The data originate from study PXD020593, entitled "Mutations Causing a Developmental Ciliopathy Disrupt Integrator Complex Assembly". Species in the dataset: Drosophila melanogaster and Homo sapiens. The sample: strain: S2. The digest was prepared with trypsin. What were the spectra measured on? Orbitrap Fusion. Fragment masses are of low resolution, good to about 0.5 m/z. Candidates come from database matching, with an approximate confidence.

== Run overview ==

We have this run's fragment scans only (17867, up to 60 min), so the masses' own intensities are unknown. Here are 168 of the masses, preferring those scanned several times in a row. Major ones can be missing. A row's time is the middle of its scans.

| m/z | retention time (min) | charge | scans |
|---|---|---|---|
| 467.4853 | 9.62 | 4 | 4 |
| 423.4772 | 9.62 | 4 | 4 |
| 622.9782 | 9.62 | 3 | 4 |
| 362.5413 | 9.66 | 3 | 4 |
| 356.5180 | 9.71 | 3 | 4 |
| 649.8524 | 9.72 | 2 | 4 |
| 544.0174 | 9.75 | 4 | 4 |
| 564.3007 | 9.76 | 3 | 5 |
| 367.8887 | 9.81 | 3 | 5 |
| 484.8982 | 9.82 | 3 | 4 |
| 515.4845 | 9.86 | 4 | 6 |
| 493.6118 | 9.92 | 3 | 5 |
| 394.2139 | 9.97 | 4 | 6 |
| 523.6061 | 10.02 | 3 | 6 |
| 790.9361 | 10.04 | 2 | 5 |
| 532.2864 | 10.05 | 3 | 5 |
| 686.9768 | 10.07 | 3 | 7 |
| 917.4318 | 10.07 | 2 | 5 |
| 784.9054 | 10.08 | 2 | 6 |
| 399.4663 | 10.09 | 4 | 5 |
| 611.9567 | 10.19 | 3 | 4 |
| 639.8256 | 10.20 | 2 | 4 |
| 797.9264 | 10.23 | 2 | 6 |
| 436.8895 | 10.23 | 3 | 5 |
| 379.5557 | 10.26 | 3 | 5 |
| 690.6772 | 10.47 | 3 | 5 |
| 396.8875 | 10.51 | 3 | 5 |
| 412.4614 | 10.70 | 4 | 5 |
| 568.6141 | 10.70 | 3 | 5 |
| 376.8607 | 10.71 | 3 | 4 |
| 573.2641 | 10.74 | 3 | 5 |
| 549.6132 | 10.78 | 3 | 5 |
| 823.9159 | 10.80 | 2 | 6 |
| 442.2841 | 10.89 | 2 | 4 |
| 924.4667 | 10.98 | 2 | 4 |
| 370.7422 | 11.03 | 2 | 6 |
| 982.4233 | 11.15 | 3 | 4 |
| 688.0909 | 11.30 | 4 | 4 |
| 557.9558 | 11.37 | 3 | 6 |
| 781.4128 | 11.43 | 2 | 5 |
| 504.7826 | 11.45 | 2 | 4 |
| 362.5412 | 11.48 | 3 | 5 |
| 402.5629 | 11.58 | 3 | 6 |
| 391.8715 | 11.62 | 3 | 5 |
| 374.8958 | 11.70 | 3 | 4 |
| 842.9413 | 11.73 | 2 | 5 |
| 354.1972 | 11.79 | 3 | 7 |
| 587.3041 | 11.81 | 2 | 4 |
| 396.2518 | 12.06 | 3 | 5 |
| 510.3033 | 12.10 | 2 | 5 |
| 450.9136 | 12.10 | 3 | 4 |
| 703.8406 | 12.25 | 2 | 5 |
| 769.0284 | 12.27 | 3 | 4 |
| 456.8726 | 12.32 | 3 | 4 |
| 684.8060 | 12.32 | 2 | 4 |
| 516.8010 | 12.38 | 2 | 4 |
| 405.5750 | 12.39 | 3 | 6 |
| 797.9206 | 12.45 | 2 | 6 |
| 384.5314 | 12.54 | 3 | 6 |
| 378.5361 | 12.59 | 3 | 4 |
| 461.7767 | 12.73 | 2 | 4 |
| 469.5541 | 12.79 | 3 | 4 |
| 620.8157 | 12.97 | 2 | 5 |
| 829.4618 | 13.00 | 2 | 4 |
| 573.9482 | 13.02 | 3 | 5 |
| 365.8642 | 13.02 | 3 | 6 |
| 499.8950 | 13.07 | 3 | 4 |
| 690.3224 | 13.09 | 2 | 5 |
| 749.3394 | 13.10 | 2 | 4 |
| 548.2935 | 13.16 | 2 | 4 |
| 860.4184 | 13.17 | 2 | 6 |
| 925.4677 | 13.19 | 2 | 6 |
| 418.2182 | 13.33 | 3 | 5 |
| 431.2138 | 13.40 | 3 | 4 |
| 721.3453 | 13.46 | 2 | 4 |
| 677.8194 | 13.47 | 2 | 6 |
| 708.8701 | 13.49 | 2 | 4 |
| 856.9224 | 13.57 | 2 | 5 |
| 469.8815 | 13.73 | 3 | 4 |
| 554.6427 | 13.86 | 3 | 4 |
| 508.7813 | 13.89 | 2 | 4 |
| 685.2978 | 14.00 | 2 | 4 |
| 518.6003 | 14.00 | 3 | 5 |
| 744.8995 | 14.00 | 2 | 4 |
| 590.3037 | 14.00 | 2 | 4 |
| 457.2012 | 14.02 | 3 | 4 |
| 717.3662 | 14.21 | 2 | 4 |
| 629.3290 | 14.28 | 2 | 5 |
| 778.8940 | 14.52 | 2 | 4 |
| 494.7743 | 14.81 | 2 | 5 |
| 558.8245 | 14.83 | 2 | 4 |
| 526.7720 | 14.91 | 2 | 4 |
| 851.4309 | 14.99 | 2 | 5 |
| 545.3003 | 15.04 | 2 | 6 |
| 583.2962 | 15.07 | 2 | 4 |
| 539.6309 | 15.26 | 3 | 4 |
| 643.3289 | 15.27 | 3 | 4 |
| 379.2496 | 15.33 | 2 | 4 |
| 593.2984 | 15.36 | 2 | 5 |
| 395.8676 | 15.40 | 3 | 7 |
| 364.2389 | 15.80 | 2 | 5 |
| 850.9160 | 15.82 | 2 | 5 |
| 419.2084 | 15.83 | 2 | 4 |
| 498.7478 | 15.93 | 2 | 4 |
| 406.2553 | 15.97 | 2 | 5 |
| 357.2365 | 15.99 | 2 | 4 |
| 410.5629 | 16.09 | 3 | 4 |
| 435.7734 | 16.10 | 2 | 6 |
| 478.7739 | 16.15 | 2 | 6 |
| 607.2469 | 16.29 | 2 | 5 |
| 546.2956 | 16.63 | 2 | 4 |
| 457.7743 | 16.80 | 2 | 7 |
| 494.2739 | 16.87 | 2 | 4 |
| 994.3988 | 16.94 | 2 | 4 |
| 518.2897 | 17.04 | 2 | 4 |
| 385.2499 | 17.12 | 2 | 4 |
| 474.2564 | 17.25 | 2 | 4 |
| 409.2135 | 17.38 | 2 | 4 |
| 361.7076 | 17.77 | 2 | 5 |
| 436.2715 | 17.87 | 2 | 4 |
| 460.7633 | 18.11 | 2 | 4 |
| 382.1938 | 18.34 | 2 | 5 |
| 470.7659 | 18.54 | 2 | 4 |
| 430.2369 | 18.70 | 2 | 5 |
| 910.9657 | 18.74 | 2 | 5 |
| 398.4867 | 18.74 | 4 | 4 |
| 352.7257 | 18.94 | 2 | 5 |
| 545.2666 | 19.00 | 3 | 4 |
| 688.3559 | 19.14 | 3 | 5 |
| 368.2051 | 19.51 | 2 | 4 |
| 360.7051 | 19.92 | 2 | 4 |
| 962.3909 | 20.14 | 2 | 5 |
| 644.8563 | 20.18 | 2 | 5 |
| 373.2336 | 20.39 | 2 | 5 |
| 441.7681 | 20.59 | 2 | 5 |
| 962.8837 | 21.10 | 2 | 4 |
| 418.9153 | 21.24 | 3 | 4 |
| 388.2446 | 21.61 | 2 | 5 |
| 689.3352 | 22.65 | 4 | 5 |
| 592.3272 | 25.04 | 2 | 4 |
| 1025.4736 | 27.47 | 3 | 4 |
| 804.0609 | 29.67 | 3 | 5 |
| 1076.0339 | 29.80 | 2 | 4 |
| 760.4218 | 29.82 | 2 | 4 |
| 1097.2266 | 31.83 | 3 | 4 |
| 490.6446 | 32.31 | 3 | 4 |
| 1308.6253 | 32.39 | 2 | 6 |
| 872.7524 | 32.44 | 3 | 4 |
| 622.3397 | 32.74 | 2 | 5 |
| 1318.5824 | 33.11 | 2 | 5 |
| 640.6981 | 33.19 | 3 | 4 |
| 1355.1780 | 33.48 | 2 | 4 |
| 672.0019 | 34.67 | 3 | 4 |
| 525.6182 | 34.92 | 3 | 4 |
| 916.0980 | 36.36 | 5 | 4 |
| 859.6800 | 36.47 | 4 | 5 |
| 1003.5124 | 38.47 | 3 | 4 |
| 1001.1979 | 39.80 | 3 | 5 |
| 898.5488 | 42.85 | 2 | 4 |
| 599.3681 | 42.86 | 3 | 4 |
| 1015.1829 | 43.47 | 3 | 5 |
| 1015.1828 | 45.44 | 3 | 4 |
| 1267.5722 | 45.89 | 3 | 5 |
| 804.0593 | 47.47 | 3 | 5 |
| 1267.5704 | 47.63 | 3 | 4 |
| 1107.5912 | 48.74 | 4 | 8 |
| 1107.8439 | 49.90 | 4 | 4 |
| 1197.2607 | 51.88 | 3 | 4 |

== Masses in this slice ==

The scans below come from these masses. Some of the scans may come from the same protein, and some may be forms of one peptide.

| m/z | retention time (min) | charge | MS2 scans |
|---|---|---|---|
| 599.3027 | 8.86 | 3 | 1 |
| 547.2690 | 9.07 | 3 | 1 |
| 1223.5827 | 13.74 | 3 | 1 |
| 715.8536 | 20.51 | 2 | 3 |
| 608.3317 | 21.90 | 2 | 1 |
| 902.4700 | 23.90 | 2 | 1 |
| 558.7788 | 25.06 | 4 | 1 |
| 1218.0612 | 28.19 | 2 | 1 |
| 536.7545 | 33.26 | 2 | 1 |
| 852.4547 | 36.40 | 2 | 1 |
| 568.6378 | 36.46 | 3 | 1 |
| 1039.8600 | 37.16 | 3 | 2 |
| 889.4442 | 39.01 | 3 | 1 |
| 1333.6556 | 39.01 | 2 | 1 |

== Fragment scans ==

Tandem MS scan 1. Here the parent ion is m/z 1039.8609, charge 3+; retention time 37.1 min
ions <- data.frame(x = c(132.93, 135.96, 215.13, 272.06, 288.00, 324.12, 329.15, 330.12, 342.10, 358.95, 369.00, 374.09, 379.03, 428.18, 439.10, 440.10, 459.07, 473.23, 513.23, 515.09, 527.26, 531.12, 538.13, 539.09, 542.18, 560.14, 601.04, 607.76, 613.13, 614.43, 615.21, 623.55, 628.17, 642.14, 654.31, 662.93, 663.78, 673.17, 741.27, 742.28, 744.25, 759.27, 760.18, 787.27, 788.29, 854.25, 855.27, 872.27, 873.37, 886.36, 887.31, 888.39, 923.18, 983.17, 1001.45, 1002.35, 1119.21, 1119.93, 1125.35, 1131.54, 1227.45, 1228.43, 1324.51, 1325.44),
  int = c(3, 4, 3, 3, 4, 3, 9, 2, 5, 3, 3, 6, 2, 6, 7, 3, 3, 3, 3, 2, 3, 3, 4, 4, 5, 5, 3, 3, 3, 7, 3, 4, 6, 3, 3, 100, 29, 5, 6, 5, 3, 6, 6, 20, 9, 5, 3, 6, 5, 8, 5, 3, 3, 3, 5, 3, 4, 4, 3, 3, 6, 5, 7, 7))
Best candidate: IDITGTSALPLYVSMC(+57.02)APPEDVPYVVGPR
Match confidence: 0.99
Runners-up: none in contention
Fragment matches: immonium Y at 135.96, y2 at 272.06, b3-H2O at 324.12, y3 at 329.15, b3 at 342.10, y4 at 428.18, y5 at 527.26, y12++ at 662.93, b8-H2O at 741.27, b8 at 759.27, y7 at 787.27, y7 13C at 788.29, b9 at 872.27, y8 at 886.36, y9 at 1001.45, y9 13C at 1002.35, y11 at 1227.45, y11 13C at 1228.43, y12 at 1324.51, y12 13C at 1325.44

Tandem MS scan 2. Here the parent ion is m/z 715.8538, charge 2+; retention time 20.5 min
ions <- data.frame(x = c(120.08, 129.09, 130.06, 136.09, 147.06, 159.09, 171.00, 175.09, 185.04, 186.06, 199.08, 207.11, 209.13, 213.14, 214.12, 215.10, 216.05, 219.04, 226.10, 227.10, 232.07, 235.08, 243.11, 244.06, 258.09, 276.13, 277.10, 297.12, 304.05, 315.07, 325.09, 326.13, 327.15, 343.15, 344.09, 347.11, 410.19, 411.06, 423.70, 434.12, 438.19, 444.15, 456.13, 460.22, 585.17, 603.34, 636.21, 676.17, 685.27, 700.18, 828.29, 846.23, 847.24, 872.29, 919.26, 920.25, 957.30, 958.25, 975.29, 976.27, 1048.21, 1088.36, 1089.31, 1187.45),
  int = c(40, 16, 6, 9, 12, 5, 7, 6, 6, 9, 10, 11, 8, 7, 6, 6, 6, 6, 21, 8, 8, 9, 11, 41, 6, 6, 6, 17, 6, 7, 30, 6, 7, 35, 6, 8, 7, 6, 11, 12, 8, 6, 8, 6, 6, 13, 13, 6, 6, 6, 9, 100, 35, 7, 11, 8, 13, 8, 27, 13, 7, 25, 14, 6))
Best candidate: IETVEEDDKQPK
Match confidence: 0.60
Runners-up: none in contention
Fragment matches: y1-H2O at 129.09, y1 at 147.06, y2-H2O at 226.10, b2 at 243.11, y2 at 244.06, b10 at 1187.45

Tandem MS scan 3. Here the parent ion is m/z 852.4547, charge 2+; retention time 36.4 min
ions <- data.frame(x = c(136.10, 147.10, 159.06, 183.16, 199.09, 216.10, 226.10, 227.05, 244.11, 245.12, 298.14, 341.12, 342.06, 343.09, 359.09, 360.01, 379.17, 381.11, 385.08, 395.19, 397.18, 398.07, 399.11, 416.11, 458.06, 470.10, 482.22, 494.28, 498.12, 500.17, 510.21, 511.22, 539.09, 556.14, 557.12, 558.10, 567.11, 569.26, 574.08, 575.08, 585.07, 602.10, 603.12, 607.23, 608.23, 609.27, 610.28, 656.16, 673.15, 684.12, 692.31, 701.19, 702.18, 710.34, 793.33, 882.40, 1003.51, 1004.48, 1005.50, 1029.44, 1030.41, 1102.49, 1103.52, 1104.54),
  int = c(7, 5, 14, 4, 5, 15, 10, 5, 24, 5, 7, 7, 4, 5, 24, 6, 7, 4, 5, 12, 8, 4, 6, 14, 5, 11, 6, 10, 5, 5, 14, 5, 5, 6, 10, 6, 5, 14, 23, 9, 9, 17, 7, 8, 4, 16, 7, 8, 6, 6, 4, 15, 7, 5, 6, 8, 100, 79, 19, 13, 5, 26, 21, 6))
Best candidate: NEDGWVPLSVLVTFK
Match confidence: 0.99
Runners-up: none in contention
Fragment matches: y1 at 147.10, immonium W at 159.06, a2 at 216.10, b2-H2O at 226.10, b2 at 244.11, b3-H2O at 341.12, b3 at 359.09, b3 13C at 360.01, y3 at 395.19, y7++ at 397.18, b4-NH3 at 399.11, b4 at 416.11, y4 at 494.28, a5 at 574.08, b5-NH3 at 585.07, b5 at 602.10, b5 13C at 603.12, y5 at 607.23, y5 13C at 608.23, b6-NH3 at 684.12, b6 at 701.19, b6 13C at 702.18, y7 at 793.33, y9 at 1003.51, y9 13C at 1004.48, y10 at 1102.49, y10 13C at 1103.52

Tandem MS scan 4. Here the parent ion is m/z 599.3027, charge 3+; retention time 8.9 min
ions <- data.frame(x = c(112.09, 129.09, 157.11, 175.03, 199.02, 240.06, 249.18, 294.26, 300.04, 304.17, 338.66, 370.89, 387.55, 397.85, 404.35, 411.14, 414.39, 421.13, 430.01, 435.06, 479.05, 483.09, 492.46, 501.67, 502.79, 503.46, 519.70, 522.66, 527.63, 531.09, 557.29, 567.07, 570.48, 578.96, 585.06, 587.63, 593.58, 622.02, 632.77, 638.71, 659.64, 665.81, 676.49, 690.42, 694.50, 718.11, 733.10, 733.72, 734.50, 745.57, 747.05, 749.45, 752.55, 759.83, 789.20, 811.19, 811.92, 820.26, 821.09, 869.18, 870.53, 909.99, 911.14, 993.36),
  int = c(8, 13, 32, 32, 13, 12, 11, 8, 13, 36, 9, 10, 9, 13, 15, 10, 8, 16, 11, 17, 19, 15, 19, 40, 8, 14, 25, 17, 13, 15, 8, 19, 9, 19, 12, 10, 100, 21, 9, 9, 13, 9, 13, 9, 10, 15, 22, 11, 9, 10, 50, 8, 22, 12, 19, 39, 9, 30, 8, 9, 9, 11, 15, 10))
Best candidate: RHPERPIPEHNEER
Match confidence: 0.98
Runners-up: none in contention
Fragment matches: a1 at 129.09, y1-H2O at 157.11, y1 at 175.03, b2 at 294.26, y2 at 304.17, b5++ at 338.66, b8++ at 492.46, y12+++ at 501.67, parent-H2O+++ at 593.58, y10++ at 638.71, b5 at 676.49, b12++ at 747.05, b13++ at 811.19, y13++ at 820.26

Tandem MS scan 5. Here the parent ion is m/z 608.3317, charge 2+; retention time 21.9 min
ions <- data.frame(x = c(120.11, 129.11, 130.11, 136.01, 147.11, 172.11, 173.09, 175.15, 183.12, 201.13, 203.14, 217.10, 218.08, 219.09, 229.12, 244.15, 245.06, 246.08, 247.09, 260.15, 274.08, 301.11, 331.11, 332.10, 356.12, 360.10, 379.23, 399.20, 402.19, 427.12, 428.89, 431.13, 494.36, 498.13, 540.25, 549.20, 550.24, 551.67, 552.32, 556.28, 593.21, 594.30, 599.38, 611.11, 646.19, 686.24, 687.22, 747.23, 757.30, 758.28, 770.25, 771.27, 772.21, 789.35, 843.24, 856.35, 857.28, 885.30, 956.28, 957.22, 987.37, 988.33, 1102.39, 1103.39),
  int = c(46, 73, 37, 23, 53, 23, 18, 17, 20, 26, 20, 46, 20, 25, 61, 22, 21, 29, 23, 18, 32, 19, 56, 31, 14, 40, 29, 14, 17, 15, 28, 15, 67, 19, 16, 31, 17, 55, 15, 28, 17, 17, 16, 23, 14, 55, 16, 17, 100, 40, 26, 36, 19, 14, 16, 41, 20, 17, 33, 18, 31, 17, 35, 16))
Best candidate: IDMVAHFAALK
Match confidence: 0.99
Runners-up: none in contention
Fragment matches: immonium F at 120.11, y1 at 147.11, a2 at 201.13, b2 at 229.12, y2 at 260.15, y3 at 331.11, b3 at 360.10, y7++ at 379.23, y4 at 402.19, y8++ at 428.89, a4 at 431.13, y9++ at 494.36, y5 at 549.20, y10++ at 551.67, parent-H2O++ at 599.38, y6 at 686.24, y6 13C at 687.22, y7 at 757.30, y7 13C at 758.28, y8 at 856.35, y8 13C at 857.28, b8 at 885.30, b9 at 956.28, b9 13C at 957.22, y9 at 987.37, y9 13C at 988.33, y10 at 1102.39, y10 13C at 1103.39

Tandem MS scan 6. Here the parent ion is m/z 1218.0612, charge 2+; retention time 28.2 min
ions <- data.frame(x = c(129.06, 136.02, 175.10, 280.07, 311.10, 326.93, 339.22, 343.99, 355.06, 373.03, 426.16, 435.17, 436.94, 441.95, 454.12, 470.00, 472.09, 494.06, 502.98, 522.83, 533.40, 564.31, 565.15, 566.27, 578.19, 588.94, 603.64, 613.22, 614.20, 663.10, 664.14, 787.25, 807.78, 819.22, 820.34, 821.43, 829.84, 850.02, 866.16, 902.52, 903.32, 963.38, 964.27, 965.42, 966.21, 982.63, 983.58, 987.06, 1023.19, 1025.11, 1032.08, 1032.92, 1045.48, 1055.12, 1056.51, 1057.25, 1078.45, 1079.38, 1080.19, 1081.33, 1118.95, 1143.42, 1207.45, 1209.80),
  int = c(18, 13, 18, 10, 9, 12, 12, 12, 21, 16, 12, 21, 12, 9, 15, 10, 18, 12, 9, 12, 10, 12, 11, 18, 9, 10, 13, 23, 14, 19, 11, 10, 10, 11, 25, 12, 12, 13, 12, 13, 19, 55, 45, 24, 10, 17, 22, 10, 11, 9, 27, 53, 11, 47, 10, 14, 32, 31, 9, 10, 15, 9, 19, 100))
Best candidate: EAGDVC(+57.02)FADTYKDGSGVVEFLR
Match confidence: 0.99
Runners-up: none in contention
Fragment matches: immonium Y at 136.02, y1 at 175.10, b4-H2O at 355.06, b4 at 373.03, y3 at 435.17, b5-H2O at 454.12, b5 at 472.09, y4 at 564.31, y16++ at 902.52, y9 at 963.38, y17++ at 982.63, y18++ at 1032.08, y10 at 1078.45, parent-NH3++ at 1209.80

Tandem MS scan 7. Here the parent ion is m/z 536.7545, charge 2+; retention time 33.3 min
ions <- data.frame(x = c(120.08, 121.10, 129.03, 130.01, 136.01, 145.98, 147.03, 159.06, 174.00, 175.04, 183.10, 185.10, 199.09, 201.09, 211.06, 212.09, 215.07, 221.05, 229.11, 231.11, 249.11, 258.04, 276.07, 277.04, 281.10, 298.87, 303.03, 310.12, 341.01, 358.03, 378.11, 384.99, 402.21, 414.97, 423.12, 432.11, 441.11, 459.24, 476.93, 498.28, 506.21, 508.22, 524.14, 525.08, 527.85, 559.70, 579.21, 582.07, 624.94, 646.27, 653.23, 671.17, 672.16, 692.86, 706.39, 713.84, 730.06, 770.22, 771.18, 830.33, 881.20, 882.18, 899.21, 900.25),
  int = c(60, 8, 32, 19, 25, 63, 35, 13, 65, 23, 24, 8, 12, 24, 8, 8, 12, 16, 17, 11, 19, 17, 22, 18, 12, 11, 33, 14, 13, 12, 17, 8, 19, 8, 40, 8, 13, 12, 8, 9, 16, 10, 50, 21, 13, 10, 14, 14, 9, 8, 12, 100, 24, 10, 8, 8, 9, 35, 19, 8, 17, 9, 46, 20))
Best candidate: (+42.01)-MEVFTFEK
Match confidence: 0.99
Runners-up: none in contention
Fragment matches: immonium F at 120.08, y1-H2O at 129.03, a1 at 145.98, y1 at 147.03, b1 at 174.00, y2-H2O at 258.04, y2 at 276.07, b2 at 303.03, b3-NH3 at 384.99, b3 at 402.21, y3 at 423.12, y4-H2O at 506.21, y4 at 524.14, y4 13C at 525.08, parent-H2O++ at 527.85, y5-H2O at 653.23, y5 at 671.17, y5 13C at 672.16, y6 at 770.22, y6 13C at 771.18, y7 at 899.21, y7 13C at 900.25

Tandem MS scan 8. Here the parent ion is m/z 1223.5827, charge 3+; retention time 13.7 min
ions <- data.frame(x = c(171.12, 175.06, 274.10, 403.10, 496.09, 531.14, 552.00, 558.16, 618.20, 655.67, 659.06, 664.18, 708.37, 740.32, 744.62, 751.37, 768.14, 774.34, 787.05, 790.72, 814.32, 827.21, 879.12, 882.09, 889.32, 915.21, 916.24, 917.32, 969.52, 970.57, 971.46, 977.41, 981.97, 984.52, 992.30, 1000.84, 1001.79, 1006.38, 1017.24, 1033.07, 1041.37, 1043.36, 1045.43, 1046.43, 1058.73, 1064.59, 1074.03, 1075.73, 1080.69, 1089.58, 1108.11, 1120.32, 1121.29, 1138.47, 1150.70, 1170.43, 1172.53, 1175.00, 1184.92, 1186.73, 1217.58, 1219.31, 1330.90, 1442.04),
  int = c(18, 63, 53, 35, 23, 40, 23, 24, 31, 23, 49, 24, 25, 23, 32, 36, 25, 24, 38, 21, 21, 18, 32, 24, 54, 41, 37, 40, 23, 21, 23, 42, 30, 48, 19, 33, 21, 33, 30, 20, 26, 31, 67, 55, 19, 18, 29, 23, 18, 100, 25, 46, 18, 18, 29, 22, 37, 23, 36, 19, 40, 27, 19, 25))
Best candidate: GKESTDRDQPSEGIQDQQQQLQQQQQQQEVR picked at isotope +1
Match confidence: 0.90
Runners-up: none in contention
Fragment matches: y1 at 175.06, y2 at 274.10, y3 at 403.10, y4 at 531.14, b10++ at 558.16, b6 at 618.20, y5 at 659.06, b7 at 774.34, y6 at 787.05, b8 at 889.32, y7 at 915.21, b18++ at 1000.84, b9 at 1017.24, y8 at 1043.36, b19++ at 1064.59, y27+++ at 1089.58, b21++ at 1184.92

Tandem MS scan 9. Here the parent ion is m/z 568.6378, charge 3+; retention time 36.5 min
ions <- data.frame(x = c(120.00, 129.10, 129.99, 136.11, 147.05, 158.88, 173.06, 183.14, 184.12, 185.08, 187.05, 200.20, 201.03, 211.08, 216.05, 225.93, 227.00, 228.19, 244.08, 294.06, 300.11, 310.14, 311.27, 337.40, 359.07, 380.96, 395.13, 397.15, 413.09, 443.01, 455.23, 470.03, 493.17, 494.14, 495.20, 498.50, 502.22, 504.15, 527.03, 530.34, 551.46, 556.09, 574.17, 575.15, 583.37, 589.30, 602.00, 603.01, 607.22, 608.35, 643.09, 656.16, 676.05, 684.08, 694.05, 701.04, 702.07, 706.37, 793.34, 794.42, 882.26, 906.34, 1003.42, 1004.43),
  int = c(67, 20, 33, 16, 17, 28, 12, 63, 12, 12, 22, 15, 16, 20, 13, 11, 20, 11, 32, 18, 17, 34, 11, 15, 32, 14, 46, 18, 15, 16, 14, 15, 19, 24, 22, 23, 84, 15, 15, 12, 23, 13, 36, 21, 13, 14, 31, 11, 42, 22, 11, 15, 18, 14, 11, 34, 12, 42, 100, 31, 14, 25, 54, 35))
The same neutral mass as scan 3, in a different charge state and at about the same time. The peaks in common include that scan's b6, y1, y3, y4, y5, y7, y7++ and y9.
Best candidate: NEDGWVPLSVLVTFK
Match confidence: 0.99
Runners-up: none in contention
Fragment matches: immonium F at 120.00, y1 at 147.05, immonium W at 158.88, a2 at 216.05, b2-H2O at 225.93, b2-NH3 at 227.00, b2 at 244.08, y2 at 294.06, b3 at 359.07, y3 at 395.13, y7++ at 397.15, y4 at 494.14, y9++ at 502.22, y5-H2O at 589.30, b5 at 602.00, b5 13C at 603.01, y5 at 607.22, y5 13C at 608.35, b6-NH3 at 684.08, b6 at 701.04, b6 13C at 702.07, y6 at 706.37, y7 at 793.34, y7 13C at 794.42, y8 at 906.34, y9 at 1003.42, y9 13C at 1004.43

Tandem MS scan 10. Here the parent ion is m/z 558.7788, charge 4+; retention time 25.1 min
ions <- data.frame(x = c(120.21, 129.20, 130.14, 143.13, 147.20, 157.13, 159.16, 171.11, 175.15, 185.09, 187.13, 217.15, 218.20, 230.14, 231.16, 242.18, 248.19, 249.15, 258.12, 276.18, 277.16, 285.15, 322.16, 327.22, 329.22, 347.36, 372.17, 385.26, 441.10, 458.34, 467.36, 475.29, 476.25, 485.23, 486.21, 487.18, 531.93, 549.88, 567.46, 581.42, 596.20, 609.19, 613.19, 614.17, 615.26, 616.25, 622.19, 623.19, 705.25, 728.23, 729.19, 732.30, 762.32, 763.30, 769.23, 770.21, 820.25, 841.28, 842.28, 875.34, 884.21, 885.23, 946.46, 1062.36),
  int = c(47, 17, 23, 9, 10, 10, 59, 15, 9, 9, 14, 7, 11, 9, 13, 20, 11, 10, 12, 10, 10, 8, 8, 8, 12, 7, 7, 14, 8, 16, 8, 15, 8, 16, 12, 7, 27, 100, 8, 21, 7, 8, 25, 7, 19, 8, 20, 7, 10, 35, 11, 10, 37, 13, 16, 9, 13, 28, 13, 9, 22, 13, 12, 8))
Best candidate: KKPSPFTFEVWDFM(+15.99)QEAK picked at isotope +1
Match confidence: 0.90
Runners-up: QENEDLRRQIDEIIDM(+15.99)AK - 0.05
The evidence is split between these peptides.
Fragment matches (first sequence): immonium F at 120.21, b2++ at 129.20, y1 at 147.20, immonium W at 159.16, y2 at 218.20, b4 at 441.10, b8++ at 467.36, y4 at 475.29, b9++ at 531.93, b10++ at 581.42, y5 at 622.19, y5 13C at 623.19, b12++ at 732.30, y6 at 769.23, y6 13C at 770.21, y7 at 884.21, y7 13C at 885.23, b9 at 1062.36

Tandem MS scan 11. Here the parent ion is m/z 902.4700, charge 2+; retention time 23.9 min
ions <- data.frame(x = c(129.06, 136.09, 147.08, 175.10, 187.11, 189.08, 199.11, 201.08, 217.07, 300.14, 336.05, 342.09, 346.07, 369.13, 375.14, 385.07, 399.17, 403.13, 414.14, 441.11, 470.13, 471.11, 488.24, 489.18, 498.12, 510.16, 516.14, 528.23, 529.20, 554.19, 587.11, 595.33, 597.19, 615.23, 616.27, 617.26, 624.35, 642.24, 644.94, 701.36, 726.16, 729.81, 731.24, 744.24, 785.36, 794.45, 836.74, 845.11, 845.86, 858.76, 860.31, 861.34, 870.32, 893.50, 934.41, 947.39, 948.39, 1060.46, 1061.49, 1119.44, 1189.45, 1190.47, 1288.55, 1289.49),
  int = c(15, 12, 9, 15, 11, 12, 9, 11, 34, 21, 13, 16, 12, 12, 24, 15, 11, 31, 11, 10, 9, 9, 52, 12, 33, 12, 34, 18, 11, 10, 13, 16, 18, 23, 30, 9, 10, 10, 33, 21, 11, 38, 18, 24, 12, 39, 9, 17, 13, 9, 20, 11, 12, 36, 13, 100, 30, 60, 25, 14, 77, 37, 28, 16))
Best candidate: SEEGLVEISEDKLSLR
Match confidence: 0.99
Runners-up: none in contention
Fragment matches: y1 at 175.10, a2 at 189.08, b2 at 217.07, b3 at 346.07, y3 at 375.14, b4-H2O at 385.07, b4 at 403.13, y4 at 488.24, y4 13C at 489.18, b5-H2O at 498.12, b5 at 516.14, a6 at 587.11, y10++ at 595.33, b6-H2O at 597.19, b6 at 615.23, y5 at 616.27, y5 13C at 617.26, y11++ at 644.94, y12++ at 701.36, b7-H2O at 726.16, y13++ at 729.81, y6 at 731.24, b7 at 744.24, y14++ at 794.45, y15++ at 858.76, y7 at 860.31, y7 13C at 861.34, parent-H2O++ at 893.50, y8 at 947.39, y8 13C at 948.39, y9 at 1060.46, y9 13C at 1061.49, y10 at 1189.45, y10 13C at 1190.47, y11 at 1288.55, y11 13C at 1289.49

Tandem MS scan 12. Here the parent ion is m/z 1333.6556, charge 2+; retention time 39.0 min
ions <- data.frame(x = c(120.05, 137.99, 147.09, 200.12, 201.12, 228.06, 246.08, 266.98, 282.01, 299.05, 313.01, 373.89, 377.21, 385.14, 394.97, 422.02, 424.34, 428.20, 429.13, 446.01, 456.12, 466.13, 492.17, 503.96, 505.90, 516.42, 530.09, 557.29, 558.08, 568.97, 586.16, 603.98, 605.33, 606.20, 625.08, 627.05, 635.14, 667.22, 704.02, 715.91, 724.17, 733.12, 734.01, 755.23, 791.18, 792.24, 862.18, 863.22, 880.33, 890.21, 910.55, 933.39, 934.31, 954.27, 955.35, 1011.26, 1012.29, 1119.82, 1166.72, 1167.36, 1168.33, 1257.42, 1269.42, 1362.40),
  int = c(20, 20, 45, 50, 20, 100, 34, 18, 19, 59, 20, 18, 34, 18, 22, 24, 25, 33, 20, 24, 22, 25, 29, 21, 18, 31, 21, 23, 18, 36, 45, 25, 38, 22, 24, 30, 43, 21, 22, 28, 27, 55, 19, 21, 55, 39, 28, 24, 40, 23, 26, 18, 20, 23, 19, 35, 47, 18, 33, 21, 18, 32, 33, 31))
Best candidate: NIAETGFFAYNLGTGVGYSVLDMVK
Match confidence: 0.99
Runners-up: none in contention
Fragment matches: immonium F at 120.05, y1 at 147.09, a2 at 200.12, b2 at 228.06, y2 at 246.08, b3-NH3 at 282.01, b3 at 299.05, y3 at 377.21, b4 at 428.20, y4 at 492.17, b6 at 586.16, y5 at 605.33, y12++ at 635.14, b7 at 733.12, b7 13C at 734.01, y7 at 791.18, b8-H2O at 862.18, b8 at 880.33, b9-H2O at 933.39, b9-NH3 at 934.31, y8 at 954.27, y9 at 1011.26, y11 at 1167.36, y11 13C at 1168.33

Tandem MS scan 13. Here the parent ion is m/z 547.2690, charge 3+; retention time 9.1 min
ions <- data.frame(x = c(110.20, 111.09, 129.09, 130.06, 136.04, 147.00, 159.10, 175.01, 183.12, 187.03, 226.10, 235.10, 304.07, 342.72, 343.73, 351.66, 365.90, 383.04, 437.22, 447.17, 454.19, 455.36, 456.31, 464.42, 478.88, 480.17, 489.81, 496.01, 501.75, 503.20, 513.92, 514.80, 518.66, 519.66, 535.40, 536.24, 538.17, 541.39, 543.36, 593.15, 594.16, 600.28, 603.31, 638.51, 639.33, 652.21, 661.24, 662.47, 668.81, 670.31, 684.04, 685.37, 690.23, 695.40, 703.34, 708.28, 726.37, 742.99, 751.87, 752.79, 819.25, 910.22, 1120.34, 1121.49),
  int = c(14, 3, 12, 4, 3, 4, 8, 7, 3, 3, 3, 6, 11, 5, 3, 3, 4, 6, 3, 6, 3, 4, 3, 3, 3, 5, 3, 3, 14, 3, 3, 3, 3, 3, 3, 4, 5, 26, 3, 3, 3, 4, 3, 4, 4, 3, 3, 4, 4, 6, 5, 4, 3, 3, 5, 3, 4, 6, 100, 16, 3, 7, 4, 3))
Compared with scan 4, this peptide measures about 156.10 Da lighter. Recurring here: that scan's y1, y2 and y12+++. Moved by the same mass, divided by the ion's charge: scan 4's b12++ to 668.81 (b11++ here).
Best candidate: HPERPIPEHNEER
Match confidence: 0.99
Runners-up: none in contention
Fragment matches: immonium H at 110.20, y1 at 175.01, b2 at 235.10, y2 at 304.07, b8++ at 478.88, y12+++ at 501.75, parent-H2O+++ at 541.39, b11++ at 668.81, y11++ at 703.34, y12++ at 751.87, y7 at 910.22, y9 at 1120.34, y9 13C at 1121.49

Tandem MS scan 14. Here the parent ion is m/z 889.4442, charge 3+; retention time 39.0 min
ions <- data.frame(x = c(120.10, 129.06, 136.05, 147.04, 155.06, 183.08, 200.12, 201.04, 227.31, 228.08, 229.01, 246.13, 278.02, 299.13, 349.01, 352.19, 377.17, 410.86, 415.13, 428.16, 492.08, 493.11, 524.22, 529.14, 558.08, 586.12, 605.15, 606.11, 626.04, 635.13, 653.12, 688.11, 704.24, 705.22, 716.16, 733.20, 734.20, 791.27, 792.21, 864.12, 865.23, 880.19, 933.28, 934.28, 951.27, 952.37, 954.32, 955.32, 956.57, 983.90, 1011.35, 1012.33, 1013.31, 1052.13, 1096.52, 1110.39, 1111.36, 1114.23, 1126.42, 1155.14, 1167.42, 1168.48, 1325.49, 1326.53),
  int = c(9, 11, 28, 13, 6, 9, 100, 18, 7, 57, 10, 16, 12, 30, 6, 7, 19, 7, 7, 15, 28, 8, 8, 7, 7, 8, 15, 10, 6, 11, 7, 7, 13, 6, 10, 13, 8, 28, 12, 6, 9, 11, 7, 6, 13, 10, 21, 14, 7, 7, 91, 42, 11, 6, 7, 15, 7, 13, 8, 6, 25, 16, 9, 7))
Same neutral mass as scan 12, in a different charge state and at about the same time. The peaks in common include scan 12's y3, y4, y5, y7, y8, y9, y11 and y12++.
Best candidate: NIAETGFFAYNLGTGVGYSVLDMVK
Match confidence: 0.99
Runners-up: none in contention
Fragment matches: immonium Y at 136.05, y1 at 147.04, a2 at 200.12, b2 or y2-H2O at 228.08, y2 at 246.13, b3 at 299.13, y3 at 377.17, b4 at 428.16, y4 at 492.08, y4 13C at 493.11, b5 at 529.14, b6 at 586.12, y5 at 605.15, y12++ at 635.13, y6 at 704.24, b7-NH3 at 716.16, b7 at 733.20, b7 13C at 734.20, y7 at 791.27, y7 13C at 792.21, b8 at 880.19, b9-H2O at 933.28, b9 at 951.27, y8 at 954.32, y8 13C at 955.32, y9 at 1011.35, y9 13C at 1012.33, y10 at 1110.39, y10 13C at 1111.36, b10 at 1114.23, y11 at 1167.42, y11 13C at 1168.48, y13 at 1325.49, y13 13C at 1326.53

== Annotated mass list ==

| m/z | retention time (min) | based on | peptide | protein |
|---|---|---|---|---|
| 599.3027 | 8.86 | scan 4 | RHPERPIPEHNEER | La |
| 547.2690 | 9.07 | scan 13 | HPERPIPEHNEER | La |
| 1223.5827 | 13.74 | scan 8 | GKESTDRDQPSEGIQDQQQQLQQQQQQQEVR picked at isotope +1 | nocte |
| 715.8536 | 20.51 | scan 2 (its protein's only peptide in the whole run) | IETVEEDDKQPK (uncertain) | sls, if the peptide is right (rests on one peptide) |
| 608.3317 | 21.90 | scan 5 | IDMVAHFAALK | Gale |
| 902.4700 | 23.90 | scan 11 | SEEGLVEISEDKLSLR | La |
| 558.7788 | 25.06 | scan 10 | KKPSPFTFEVWDFM(+15.99)QEAK picked at isotope +1 | apt-RB |
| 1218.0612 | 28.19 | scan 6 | EAGDVC(+57.02)FADTYKDGSGVVEFLR | SF2 |
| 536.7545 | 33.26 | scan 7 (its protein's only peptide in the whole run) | (+42.01)-MEVFTFEK | nesd (rests on one peptide) |
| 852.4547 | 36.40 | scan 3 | NEDGWVPLSVLVTFK | La |
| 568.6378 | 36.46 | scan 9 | NEDGWVPLSVLVTFK | La |
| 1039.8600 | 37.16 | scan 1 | IDITGTSALPLYVSMC(+57.02)APPEDVPYVVGPR | CG13096 |
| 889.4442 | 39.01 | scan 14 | NIAETGFFAYNLGTGVGYSVLDMVK | Gale |
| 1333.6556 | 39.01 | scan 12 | NIAETGFFAYNLGTGVGYSVLDMVK | Gale |

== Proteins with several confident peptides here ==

- Scans 3, 4, 9, 11 and 13: 4 peptides of La protein homolog (La, P40796). These scans cover residues 80-94 and 113-142 of its 390 residues.
- Scans 5, 12 and 14: 2 peptides of UDP-glucose 4-epimerase (Gale, Q9W0P5). These scans cover residues 83-93 and 261-285 of its 350 residues.